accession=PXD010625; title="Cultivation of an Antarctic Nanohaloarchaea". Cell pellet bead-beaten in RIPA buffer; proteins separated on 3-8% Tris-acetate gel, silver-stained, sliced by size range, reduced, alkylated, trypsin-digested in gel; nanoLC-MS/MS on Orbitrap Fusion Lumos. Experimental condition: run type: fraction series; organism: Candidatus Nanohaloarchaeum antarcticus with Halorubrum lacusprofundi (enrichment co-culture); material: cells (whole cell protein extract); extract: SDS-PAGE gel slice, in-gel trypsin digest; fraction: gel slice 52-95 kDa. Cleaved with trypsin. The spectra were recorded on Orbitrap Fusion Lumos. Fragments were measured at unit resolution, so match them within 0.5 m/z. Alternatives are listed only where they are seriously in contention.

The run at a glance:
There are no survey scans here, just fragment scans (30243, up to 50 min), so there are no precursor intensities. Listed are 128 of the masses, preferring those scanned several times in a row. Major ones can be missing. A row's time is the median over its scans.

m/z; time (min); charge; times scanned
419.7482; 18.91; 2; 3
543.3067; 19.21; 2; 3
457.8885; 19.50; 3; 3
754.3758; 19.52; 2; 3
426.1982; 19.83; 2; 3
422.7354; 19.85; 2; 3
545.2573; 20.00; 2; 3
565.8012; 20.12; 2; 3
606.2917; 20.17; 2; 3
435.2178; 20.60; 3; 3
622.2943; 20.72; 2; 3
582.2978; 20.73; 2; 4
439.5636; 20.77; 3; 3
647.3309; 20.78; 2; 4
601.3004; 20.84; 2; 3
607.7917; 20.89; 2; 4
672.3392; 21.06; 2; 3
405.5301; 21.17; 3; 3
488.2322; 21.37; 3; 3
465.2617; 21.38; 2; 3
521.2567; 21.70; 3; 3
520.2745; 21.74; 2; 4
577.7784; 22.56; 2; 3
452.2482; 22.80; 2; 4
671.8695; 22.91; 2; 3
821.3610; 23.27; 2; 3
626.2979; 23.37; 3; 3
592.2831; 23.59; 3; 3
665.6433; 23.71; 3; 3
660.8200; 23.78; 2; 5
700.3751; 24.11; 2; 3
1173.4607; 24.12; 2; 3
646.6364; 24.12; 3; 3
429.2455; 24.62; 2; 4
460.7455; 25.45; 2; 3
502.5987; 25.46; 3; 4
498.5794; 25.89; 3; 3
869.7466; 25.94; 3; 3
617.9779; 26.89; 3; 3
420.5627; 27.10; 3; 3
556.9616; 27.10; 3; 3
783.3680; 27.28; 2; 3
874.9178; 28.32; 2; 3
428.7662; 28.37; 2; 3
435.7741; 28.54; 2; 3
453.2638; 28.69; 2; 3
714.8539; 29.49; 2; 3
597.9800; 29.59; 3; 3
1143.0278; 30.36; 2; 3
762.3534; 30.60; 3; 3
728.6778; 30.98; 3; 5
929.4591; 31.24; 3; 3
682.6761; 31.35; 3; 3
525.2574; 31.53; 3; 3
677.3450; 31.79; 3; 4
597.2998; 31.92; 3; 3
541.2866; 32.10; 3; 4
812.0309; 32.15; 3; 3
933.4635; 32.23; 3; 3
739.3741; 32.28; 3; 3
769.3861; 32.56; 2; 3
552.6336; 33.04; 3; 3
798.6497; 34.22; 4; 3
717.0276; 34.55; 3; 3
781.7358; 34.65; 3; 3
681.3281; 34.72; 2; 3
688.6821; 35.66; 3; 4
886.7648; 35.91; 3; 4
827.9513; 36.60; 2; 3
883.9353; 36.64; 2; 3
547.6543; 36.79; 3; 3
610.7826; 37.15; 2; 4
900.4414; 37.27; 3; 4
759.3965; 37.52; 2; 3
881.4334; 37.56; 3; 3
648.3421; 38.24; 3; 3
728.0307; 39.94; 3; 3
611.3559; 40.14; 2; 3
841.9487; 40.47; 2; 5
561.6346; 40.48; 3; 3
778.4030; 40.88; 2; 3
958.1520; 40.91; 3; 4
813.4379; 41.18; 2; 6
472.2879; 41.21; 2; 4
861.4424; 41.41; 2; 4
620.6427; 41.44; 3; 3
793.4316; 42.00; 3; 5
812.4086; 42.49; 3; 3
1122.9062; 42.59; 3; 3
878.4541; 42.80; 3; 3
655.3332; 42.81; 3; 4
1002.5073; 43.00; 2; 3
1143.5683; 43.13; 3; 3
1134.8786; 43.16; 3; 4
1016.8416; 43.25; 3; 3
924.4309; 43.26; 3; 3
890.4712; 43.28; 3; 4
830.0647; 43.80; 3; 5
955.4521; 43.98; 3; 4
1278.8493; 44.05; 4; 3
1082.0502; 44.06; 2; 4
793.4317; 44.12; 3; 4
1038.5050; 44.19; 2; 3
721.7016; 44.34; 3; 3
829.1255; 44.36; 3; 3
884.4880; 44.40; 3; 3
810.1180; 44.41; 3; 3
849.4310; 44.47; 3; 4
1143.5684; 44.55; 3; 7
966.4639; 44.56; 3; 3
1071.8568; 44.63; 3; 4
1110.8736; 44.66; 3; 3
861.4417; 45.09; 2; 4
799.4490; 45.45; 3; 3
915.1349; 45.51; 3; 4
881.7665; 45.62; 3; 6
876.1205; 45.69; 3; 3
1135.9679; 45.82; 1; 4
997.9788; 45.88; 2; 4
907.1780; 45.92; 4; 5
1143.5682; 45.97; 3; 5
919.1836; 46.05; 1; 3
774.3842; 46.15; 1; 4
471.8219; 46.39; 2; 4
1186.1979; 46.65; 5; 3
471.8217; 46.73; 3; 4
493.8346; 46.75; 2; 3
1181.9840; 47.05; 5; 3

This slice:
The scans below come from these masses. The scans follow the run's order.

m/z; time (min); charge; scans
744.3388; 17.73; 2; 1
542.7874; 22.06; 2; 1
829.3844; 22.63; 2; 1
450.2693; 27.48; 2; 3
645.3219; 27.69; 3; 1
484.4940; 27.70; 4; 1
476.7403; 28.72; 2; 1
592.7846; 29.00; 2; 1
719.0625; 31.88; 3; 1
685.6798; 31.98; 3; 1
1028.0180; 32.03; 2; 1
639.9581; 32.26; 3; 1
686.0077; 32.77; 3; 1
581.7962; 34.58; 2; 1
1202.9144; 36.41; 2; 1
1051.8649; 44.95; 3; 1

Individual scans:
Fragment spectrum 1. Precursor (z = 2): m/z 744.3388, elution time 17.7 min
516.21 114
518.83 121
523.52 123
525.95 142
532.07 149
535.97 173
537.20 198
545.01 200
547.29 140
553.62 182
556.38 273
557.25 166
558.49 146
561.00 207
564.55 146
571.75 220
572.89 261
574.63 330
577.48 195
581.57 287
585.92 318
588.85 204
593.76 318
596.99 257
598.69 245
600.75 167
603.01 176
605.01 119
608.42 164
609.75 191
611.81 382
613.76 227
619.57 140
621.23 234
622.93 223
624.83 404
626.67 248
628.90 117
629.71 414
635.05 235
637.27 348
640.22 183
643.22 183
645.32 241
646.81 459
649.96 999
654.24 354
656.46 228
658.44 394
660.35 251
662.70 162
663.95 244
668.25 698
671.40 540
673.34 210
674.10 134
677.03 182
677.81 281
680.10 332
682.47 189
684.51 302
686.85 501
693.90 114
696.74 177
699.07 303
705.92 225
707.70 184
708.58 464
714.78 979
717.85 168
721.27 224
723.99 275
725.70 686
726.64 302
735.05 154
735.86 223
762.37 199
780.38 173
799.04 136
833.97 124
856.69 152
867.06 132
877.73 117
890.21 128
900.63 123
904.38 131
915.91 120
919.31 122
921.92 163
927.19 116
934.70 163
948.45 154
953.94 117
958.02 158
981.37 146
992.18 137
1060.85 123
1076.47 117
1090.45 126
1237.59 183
Candidate sequences: unidentified

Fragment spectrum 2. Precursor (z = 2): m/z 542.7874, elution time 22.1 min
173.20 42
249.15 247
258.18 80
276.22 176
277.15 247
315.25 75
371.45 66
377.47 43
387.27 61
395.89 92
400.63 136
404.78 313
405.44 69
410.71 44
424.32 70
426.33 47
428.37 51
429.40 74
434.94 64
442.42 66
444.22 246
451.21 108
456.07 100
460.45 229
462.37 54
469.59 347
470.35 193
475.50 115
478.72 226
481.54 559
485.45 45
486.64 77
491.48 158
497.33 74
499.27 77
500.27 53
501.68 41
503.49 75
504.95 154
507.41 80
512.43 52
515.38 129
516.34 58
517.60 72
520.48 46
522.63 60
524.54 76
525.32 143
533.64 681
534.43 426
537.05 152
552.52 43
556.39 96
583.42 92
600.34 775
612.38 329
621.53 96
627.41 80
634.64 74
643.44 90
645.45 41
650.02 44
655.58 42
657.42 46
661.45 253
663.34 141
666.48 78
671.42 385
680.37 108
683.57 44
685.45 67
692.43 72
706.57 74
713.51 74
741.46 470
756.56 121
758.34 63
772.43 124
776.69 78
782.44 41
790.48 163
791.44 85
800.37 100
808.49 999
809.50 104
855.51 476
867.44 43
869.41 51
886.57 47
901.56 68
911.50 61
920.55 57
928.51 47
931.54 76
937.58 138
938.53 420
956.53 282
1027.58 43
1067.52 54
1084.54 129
Candidate sequences:
#1 FEFKKEEK (prob. 98%)
Fragment ions: 249.15: a2+; 276.22: y2+; 277.15: b2+; 387.27: y3-H2O+; 404.78: y6++; 424.32: b3+; 469.59: y7++; 515.38: y4-H2O+; 533.64: parent-H2O++; 643.44: y5-H2O+; 661.45: y5+; 663.34: b5-NH3+; 680.37: b5+; 790.48: y6-H2O+; 808.49: y6+; 809.50: b6+; 937.58: y7+; 938.53: b7+

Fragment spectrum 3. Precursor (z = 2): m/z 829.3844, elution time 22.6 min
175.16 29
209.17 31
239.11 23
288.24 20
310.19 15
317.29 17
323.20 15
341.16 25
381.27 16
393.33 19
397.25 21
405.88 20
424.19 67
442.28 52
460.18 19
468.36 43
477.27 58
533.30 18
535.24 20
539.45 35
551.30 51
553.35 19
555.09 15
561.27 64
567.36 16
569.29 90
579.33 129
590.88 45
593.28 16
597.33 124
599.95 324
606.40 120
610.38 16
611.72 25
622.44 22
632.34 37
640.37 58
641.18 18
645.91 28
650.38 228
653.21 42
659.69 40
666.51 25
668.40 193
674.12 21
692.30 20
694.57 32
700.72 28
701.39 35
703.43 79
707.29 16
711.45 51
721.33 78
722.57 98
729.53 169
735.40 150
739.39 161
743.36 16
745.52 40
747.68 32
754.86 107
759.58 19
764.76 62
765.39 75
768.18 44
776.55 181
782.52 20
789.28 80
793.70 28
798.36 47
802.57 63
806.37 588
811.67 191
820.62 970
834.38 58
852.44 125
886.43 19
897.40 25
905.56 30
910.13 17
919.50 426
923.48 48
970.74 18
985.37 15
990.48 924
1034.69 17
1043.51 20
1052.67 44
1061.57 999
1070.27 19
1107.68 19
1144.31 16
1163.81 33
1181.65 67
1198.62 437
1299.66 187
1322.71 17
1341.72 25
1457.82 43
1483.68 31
Candidate sequences:
#1 EAGTTHAAIAEEC[Carbamidomethyl]AAR (prob. 99%)
Fragment ions: 175.16: y1+; 317.29: y3+; 341.16: b4-H2O+; 442.28: b5-H2O+; 477.27: y4+; 569.29: a6+; 579.33: b6-H2O+; 597.33: b6+; 599.95: y11++; 606.40: y5+; 640.37: a7+; 650.38: b7-H2O+; 668.40: b7+; 711.45: a8+; 721.33: b8-H2O+; 729.53: y14++; 735.40: y6+; 739.39: b8+; 789.28: y7-NH3+; 806.37: y7+; 820.62: parent-H2O++; 834.38: b9-H2O+; 852.44: b9+; 905.56: b10-H2O+; 919.50: y8+; 923.48: b10+; 990.48: y9+; 1043.51: y10-H2O+; 1052.67: b11+; 1061.57: y10+; 1198.62: y11+; 1299.66: y12+; 1341.72: b13+; 1457.82: y14+; 1483.68: b15+

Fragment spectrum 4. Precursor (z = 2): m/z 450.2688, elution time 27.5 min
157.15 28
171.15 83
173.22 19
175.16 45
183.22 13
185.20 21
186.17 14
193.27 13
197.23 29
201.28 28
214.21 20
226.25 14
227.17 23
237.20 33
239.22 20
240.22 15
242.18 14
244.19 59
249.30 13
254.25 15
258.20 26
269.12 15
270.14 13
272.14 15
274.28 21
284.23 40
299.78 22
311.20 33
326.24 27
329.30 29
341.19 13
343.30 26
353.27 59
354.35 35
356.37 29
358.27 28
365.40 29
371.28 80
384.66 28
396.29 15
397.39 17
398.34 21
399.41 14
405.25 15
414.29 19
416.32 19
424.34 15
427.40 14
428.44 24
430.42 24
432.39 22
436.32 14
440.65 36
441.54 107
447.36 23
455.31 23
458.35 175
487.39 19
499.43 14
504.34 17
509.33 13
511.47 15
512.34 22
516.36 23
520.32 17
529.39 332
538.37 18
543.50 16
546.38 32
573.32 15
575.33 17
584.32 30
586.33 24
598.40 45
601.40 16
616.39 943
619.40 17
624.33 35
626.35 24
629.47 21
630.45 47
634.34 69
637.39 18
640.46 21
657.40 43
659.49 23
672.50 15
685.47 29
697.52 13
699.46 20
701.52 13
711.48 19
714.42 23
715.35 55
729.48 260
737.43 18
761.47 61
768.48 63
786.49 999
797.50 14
Candidate sequences:
#1 IGLSASPVR (prob. 99%)
Fragment ions: 157.15: y1-H2O+; 171.15: b2+; 175.16: y1+; 274.28: y2+; 284.23: b3+; 343.30: a4+; 371.28: y3+ or b4+; 441.54: parent-H2O++; 458.35: y4+; 529.39: y5+; 616.39: y6+; 626.35: b7+; 729.48: y7+; 768.48: y8-H2O+; 786.49: y8+

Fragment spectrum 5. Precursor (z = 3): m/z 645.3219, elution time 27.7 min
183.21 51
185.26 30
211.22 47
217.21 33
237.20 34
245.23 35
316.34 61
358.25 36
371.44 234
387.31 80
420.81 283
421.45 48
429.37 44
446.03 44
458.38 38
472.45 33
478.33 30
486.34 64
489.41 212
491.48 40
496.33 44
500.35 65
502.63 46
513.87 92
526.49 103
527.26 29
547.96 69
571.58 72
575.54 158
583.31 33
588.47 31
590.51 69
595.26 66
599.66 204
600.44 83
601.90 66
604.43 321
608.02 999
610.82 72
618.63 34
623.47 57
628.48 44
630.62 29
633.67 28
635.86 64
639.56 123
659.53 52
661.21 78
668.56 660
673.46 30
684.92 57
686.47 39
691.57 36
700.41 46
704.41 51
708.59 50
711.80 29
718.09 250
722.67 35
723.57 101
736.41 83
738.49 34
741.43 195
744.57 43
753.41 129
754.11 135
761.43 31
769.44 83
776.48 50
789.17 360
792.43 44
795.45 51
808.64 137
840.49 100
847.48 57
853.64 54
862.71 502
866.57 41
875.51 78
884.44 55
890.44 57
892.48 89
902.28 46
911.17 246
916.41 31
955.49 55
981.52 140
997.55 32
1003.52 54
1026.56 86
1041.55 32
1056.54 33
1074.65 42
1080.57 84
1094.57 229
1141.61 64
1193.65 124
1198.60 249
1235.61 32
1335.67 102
Candidate sequences:
#1 LPFAAVHGDADVHDGGVTR (prob. 99%)
Fragment ions: 183.21: a2+; 211.22: b2+; 371.44: y7++; 420.81: y8++; 429.37: b4+; 478.33: y9++; 489.41: y5+; 500.35: b5+; 513.87: y10++; 526.49: y16+++; 575.54: y17+++; 604.43: y6+; 608.02: y18+++; 639.56: parent-H2O+++; 668.56: y13++; 718.09: y14++; 723.57: b14++; 736.41: b7+; 741.43: y7+; 753.41: y15++; 789.17: y16++; 840.49: y8+; 862.71: y17++; 911.17: y18++; 955.49: y9+; 1026.56: y10+; 1094.57: b11+; 1141.61: y11+; 1193.65: b12+; 1198.60: y12+; 1335.67: y13+

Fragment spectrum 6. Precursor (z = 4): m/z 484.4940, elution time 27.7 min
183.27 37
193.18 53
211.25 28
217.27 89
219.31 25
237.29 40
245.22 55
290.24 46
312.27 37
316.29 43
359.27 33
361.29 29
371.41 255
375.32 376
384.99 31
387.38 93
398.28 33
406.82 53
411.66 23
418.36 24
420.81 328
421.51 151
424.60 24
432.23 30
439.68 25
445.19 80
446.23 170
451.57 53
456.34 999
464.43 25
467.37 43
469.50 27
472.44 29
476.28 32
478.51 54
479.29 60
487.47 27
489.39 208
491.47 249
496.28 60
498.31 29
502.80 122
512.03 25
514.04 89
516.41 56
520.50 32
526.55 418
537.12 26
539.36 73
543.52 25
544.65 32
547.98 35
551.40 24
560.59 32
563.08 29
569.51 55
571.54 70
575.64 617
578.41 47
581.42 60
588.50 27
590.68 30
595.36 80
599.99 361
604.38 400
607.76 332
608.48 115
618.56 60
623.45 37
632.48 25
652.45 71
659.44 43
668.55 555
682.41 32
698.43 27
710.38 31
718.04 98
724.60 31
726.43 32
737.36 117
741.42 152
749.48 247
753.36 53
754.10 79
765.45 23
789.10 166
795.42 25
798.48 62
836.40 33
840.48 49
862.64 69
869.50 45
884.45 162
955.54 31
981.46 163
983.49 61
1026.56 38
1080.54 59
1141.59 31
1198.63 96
Candidate sequences:
#1 LPFAAVHGDADVHDGGVTR isolated at M+1 (prob. 99%)
Fragment ions: 183.27: a2+; 193.18: b2-H2O+; 211.25: b2+; 371.41: y7++; 375.32: y3+; 420.81: y8++; 432.23: y4+; 489.39: y5+; 502.80: y15+++; 514.04: y10++; 526.55: y16+++; 575.64: y17+++; 581.42: b6-H2O+; 599.99: y12++; 604.38: y6+; 607.76: y18+++; 668.55: y13++; 718.04: y14++; 741.42: y7+; 789.10: y16++; 840.48: y8+; 955.54: y9+; 1026.56: y10+; 1141.59: y11+; 1198.63: y12+

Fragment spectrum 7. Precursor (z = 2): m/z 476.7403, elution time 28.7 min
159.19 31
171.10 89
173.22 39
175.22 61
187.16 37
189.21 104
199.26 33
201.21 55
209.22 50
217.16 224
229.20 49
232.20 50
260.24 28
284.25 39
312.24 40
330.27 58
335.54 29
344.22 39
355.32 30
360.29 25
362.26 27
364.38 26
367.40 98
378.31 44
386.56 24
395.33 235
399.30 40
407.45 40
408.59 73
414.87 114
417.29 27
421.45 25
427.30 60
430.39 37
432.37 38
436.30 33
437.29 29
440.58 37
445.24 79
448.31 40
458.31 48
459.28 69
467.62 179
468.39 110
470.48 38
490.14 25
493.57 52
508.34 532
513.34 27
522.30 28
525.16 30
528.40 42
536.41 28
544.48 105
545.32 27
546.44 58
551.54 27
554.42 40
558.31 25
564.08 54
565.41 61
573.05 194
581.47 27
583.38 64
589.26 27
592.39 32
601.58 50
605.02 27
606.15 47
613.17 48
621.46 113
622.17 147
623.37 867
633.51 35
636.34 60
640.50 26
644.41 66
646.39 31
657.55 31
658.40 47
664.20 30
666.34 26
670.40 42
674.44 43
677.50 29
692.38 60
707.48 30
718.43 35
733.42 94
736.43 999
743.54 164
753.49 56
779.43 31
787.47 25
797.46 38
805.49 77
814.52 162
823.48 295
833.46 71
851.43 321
Candidate sequences:
#1 TDLDLYGR (prob. 98%)
Fragment ions: 175.22: y1+; 189.21: a2+; 217.16: b2+; 232.20: y2+; 330.27: b3+; 395.33: y3+; 445.24: b4+; 467.62: parent-H2O++; 508.34: y4+; 558.31: b5+; 623.37: y5+; 718.43: y6-H2O+; 736.43: y6+; 833.46: y7-H2O+; 851.43: y7+

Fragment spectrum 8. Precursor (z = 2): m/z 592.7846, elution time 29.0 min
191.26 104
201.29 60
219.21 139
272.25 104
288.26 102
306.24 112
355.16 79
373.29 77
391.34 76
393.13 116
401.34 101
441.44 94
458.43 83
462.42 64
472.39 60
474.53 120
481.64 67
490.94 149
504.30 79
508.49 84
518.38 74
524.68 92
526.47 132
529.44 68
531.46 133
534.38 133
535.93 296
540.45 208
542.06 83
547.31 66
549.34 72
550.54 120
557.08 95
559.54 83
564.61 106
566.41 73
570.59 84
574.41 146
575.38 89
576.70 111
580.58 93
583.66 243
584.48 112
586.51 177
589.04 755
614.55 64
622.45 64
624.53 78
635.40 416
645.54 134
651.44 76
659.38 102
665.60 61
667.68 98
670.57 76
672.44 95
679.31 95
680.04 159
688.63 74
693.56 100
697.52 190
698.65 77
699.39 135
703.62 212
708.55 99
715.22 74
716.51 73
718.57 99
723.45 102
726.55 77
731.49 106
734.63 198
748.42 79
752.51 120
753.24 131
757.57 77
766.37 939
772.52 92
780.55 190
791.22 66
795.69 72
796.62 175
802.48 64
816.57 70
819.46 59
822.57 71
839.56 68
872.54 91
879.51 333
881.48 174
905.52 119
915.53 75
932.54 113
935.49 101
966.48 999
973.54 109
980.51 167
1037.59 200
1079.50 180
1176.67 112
Candidate sequences:
#1 FASIMTTEER (prob. 99%)
Fragment ions: 191.26: a2+; 201.29: b2-H2O+; 219.21: b2+; 288.26: b3-H2O+; 306.24: b3+; 391.34: a4+; 401.34: b4-H2O+; 534.38: y4+; 635.40: y5+; 651.44: b6+; 748.42: y6-H2O+; 752.51: b7+; 766.37: y6+; 879.51: y7+; 881.48: b8+; 966.48: y8+; 1037.59: y9+

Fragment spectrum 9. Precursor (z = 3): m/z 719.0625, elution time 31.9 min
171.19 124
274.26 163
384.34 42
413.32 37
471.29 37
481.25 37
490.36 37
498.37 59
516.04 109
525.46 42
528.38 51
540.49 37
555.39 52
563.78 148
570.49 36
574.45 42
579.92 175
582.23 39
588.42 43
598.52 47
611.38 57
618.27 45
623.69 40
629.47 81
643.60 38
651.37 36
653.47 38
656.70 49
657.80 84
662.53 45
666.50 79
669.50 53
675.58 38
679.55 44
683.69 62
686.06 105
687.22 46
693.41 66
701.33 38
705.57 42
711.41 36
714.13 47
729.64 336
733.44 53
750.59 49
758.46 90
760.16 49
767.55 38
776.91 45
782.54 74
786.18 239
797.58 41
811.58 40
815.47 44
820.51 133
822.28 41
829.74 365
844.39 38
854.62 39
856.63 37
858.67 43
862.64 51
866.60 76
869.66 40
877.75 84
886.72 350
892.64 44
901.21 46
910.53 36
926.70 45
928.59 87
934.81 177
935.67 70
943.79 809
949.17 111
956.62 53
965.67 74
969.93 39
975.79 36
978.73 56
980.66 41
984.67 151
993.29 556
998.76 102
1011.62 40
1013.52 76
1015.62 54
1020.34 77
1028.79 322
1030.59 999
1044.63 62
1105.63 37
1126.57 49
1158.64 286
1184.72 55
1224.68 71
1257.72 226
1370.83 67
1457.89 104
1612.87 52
Candidate sequences:
#1 VAVNNSLSIVKPLSNETDVR (prob. 99%)
Fragment ions: 171.19: b2+; 274.26: y2+; 384.34: b4+; 490.36: y4+; 498.37: b5+; 516.04: y9++; 563.78: b11++; 579.92: y10++; 629.47: y11++ or y17+++; 686.06: y12++; 729.64: y13++; 733.44: y6+; 767.55: b8-H2O+; 786.18: y14++; 820.51: y7+; 829.74: y15++; 877.75: y16-H2O++; 886.72: y16++; 934.81: y17-H2O++; 943.79: y17++; 993.29: y18++; 1013.52: y9-NH3+; 1028.79: y19++; 1030.59: y9+; 1158.64: y10+; 1257.72: y11+; 1370.83: y12+; 1457.89: y13+

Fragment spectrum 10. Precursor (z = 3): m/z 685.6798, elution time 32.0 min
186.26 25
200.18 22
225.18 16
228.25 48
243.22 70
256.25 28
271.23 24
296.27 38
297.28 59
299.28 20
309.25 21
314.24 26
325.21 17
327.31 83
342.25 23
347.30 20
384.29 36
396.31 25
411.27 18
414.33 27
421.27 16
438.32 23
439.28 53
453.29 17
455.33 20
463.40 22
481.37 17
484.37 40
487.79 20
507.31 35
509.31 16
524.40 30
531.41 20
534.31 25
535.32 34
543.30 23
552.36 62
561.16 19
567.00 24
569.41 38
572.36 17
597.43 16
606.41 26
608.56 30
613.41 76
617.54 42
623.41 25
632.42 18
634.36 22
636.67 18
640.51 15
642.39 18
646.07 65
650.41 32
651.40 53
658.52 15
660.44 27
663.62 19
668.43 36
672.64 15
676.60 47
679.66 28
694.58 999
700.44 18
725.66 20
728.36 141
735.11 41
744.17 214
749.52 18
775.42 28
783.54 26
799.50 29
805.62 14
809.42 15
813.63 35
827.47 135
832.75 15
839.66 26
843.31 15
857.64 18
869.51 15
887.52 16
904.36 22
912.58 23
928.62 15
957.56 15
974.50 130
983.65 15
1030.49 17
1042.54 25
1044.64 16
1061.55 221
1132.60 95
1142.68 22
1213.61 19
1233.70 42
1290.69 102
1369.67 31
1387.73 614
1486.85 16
Candidate sequences:
#1 ANGVNLVPGTASFVDEHTAR (prob. 99%)
Fragment ions: 186.26: b2+; 228.25: y2-H2O+; 243.22: b3+; 314.24: a4+; 342.25: b4+; 347.30: y3+; 414.33: y7++; 438.32: b5-H2O+; 439.28: b5-NH3+; 484.37: y4+; 487.79: y8++; 552.36: b6-NH3+; 567.00: y10++; 569.41: b6+; 613.41: y5+; 617.54: y11++; 646.07: y12++; 650.41: b7-H2O+; 651.40: b7-NH3+; 668.43: b7+; 694.58: y13++; 728.36: y6+; 744.17: y14++; 827.47: y7+; 974.50: y8+; 1061.55: y9+; 1132.60: y10+; 1233.70: y11+; 1290.69: y12+; 1387.73: y13+; 1486.85: y14+

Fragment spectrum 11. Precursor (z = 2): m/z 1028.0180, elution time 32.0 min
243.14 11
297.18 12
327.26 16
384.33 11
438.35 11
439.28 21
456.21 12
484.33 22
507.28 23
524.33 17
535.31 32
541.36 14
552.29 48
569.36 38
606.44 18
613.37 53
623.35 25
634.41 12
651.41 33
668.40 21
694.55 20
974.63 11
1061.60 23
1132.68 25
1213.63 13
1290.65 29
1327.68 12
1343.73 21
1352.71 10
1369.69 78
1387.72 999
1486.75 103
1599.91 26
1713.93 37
The same neutral mass as scan 10, in a different charge state and at about the same time. Shared peaks include scan 10's y4+, y5+, y8+, y9+, y10+, y12+, y13+ and y14+.
Candidate sequences:
#1 ANGVNLVPGTASFVDEHTAR (prob. 99%)
Fragment ions: 243.14: b3+; 438.35: b5-H2O+; 439.28: b5-NH3+; 484.33: y4+; 552.29: b6-NH3+; 569.36: b6+; 613.37: y5+; 651.41: b7-NH3+; 668.40: b7+; 974.63: y8+; 1061.60: y9+; 1132.68: y10+; 1290.65: y12+; 1327.68: b14+; 1369.69: y13-H2O+; 1387.72: y13+; 1486.75: y14+; 1599.91: y15+; 1713.93: y16+

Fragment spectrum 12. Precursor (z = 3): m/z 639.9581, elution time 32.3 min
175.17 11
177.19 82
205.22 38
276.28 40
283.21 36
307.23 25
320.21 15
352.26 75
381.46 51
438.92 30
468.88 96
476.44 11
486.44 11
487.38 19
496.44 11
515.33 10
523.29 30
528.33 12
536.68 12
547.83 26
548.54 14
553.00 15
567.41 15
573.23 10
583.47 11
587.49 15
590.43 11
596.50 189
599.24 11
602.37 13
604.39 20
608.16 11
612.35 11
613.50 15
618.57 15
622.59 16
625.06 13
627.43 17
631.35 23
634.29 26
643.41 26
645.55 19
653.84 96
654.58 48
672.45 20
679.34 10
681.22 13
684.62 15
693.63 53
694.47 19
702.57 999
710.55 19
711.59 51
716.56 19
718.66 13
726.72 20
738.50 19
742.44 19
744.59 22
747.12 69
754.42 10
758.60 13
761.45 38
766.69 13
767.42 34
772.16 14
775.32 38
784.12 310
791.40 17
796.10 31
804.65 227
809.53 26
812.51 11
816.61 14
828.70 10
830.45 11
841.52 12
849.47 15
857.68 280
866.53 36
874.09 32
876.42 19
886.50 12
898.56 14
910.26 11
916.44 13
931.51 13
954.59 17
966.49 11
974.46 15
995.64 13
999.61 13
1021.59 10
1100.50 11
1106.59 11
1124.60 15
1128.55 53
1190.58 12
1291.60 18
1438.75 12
Candidate sequences:
#1 GFFYPDSLDDERAETR (prob. 99%)
Fragment ions: 177.19: a2+; 205.22: b2+; 276.28: y2+; 352.26: b3+; 381.46: y6++; 438.92: y7++; 468.88: y12+++; 523.29: y13+++; 596.50: y10++; 634.29: parent-H2O+++; 653.84: y11++; 693.63: y12-H2O++; 702.57: y12++; 744.59: y6-NH3+; 761.45: y6+; 784.12: y13++; 857.68: y14++

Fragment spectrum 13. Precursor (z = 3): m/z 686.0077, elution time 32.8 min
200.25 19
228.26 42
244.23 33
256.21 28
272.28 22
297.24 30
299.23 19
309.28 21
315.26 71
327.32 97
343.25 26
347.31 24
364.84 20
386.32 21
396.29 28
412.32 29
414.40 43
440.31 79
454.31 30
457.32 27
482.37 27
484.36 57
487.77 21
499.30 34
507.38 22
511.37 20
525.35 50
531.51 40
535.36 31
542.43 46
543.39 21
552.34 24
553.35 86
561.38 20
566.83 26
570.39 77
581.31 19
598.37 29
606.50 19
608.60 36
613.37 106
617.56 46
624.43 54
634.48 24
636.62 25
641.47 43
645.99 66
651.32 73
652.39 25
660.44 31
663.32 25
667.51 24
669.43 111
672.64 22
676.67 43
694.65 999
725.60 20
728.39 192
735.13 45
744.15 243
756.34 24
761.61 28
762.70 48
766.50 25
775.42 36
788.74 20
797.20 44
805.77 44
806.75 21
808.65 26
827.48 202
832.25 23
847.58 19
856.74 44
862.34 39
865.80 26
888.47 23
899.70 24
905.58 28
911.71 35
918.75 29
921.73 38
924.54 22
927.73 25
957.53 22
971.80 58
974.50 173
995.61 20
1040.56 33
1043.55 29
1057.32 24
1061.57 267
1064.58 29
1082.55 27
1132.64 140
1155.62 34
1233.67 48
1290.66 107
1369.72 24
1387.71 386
Compared with scan 11, this peptide measures about 0.98 Da heavier. Shared peaks include that scan's y4+, y5+, y8+, y9+, y10+, y12+ and y13+.
Candidate sequences:
#1 AN[Deamidated]GVNLVPGTASFVDEHTAR (prob. 95%)
Fragment ions: 228.26: y2-H2O+; 244.23: b3+; 343.25: b4+; 347.31: y3+; 457.32: b5+; 484.36: y4+; 552.34: b6-H2O+; 553.35: b6-NH3+; 566.83: y10++; 570.39: b6+; 613.37: y5+; 645.99: y12++; 669.43: b7+; 694.65: y13++; 728.39: y6+; 744.15: y14++; 766.50: b8+; 827.48: y7+; 924.54: b10+; 957.53: y8-NH3+; 974.50: y8+; 995.61: b11+; 1043.55: y9-H2O+; 1061.57: y9+; 1064.58: b12-H2O+; 1082.55: b12+; 1132.64: y10+; 1233.67: y11+; 1290.66: y12+; 1387.71: y13+

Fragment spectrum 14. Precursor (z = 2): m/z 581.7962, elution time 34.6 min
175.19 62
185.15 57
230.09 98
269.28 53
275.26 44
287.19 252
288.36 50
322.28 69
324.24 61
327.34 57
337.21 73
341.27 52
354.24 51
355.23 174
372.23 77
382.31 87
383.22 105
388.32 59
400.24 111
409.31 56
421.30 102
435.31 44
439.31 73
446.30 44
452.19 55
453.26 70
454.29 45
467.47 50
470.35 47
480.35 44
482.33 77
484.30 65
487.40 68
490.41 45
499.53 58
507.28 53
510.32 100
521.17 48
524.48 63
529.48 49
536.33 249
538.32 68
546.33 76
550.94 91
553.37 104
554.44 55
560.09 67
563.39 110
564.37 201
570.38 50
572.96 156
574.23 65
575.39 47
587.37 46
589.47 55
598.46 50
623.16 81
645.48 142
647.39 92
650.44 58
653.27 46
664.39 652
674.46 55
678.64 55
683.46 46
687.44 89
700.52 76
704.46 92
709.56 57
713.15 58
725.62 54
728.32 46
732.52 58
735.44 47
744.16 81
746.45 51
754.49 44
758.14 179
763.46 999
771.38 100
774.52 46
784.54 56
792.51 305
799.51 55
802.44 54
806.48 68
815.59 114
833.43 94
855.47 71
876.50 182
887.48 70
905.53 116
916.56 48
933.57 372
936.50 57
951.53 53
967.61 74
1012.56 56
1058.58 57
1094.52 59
Candidate sequences:
#1 DNGLVQDVFR (prob. 99%)
Fragment ions: 175.19: y1+; 230.09: b2+; 287.19: b3+; 322.28: y2+; 372.23: a4+; 382.31: b4-H2O+ or y6++; 383.22: b4-NH3+; 400.24: b4+; 421.30: y3+; 482.33: b5-NH3+; 536.33: y4+; 572.96: parent-H2O++; 647.39: y5-NH3+; 664.39: y5+; 746.45: y6-NH3+; 763.46: y6+; 876.50: y7+; 916.56: y8-NH3+; 933.57: y8+

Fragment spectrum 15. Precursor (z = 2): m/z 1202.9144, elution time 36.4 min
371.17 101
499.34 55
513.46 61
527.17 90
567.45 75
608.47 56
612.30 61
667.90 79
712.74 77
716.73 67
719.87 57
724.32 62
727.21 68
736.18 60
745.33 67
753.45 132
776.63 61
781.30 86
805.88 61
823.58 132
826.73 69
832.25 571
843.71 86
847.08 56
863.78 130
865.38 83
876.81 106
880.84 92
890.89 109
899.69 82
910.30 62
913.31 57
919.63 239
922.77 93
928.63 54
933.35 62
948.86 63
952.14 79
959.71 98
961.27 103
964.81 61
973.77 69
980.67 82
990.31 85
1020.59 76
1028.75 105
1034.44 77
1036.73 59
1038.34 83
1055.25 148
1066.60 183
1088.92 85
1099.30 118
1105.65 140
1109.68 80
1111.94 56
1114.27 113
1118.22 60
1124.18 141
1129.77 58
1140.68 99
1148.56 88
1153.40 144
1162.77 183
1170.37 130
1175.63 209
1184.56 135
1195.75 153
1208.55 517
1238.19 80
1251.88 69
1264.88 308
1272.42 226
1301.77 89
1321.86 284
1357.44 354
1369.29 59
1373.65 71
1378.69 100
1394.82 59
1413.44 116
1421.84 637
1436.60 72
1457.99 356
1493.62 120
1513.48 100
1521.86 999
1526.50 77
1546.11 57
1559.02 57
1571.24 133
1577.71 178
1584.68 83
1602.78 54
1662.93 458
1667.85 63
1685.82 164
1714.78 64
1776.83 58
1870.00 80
Candidate sequences: no reliable match

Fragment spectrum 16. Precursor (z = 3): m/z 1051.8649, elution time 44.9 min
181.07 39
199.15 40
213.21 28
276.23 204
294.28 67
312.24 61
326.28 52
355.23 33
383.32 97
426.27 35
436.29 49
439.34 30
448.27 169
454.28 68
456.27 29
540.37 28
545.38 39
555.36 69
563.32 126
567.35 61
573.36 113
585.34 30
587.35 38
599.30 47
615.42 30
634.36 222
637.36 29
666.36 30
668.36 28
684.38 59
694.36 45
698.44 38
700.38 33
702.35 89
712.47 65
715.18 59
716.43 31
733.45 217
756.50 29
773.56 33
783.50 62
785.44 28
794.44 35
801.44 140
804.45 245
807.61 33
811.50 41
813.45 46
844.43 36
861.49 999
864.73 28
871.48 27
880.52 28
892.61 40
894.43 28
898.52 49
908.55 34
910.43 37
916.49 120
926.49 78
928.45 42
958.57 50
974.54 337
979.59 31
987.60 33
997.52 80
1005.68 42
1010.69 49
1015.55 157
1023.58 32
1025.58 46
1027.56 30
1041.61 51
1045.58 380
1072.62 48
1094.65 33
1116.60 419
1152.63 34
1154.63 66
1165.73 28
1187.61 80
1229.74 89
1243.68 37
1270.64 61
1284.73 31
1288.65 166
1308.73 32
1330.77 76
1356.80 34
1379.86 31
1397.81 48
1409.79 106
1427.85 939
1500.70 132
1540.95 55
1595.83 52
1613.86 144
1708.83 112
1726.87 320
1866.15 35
Candidate sequences:
#1 SELSGVEVDVGDTPDLLPTIAALGAVADGDTR (prob. 99%)
Fragment ions: 199.15: b2-H2O+; 276.23: y2+; 312.24: b3-H2O+; 448.27: y4+; 456.27: b5-H2O+; 555.36: b6-H2O+; 563.32: y5+; 573.36: b6+; 615.42: y13++; 634.36: y6+; 684.38: b7-H2O+; 702.35: b7+; 733.45: y7+; 783.50: b8-H2O+; 801.44: b8+; 804.45: y8+; 807.61: b16++; 844.43: y9-NH3+; 861.49: y9+; 898.52: b9-H2O+; 916.49: b9+; 974.54: y10+; 987.60: a10+; 997.52: b10-H2O+; 1015.55: b10+; 1027.56: y11-H2O+; 1041.61: y21++; 1045.58: y11+; 1072.62: b11+; 1116.60: y12+; 1187.61: b12+; 1229.74: y13+; 1270.64: b13-H2O+; 1288.65: b13+; 1330.77: y14+; 1409.79: y15-H2O+; 1427.85: y15+; 1500.70: b15+; 1540.95: y16+; 1595.83: b16-H2O+; 1613.86: b16+; 1708.83: b17-H2O+; 1726.87: b17+; 1866.15: y19+

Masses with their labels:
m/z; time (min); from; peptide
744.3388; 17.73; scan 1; unknown
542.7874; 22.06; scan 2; FEFKKEEK
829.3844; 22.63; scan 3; EAGTTHAAIAEEC[Carbamidomethyl]AAR
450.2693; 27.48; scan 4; IGLSASPVR
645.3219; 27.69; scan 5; LPFAAVHGDADVHDGGVTR
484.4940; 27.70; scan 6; LPFAAVHGDADVHDGGVTR isolated at M+1
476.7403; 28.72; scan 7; TDLDLYGR
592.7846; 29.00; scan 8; FASIMTTEER
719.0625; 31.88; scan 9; VAVNNSLSIVKPLSNETDVR
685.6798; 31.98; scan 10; ANGVNLVPGTASFVDEHTAR
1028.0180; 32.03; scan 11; ANGVNLVPGTASFVDEHTAR
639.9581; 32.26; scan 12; GFFYPDSLDDERAETR
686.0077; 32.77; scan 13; AN[Deamidated]GVNLVPGTASFVDEHTAR
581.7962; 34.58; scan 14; DNGLVQDVFR
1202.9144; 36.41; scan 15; unknown
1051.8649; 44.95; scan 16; SELSGVEVDVGDTPDLLPTIAALGAVADGDTR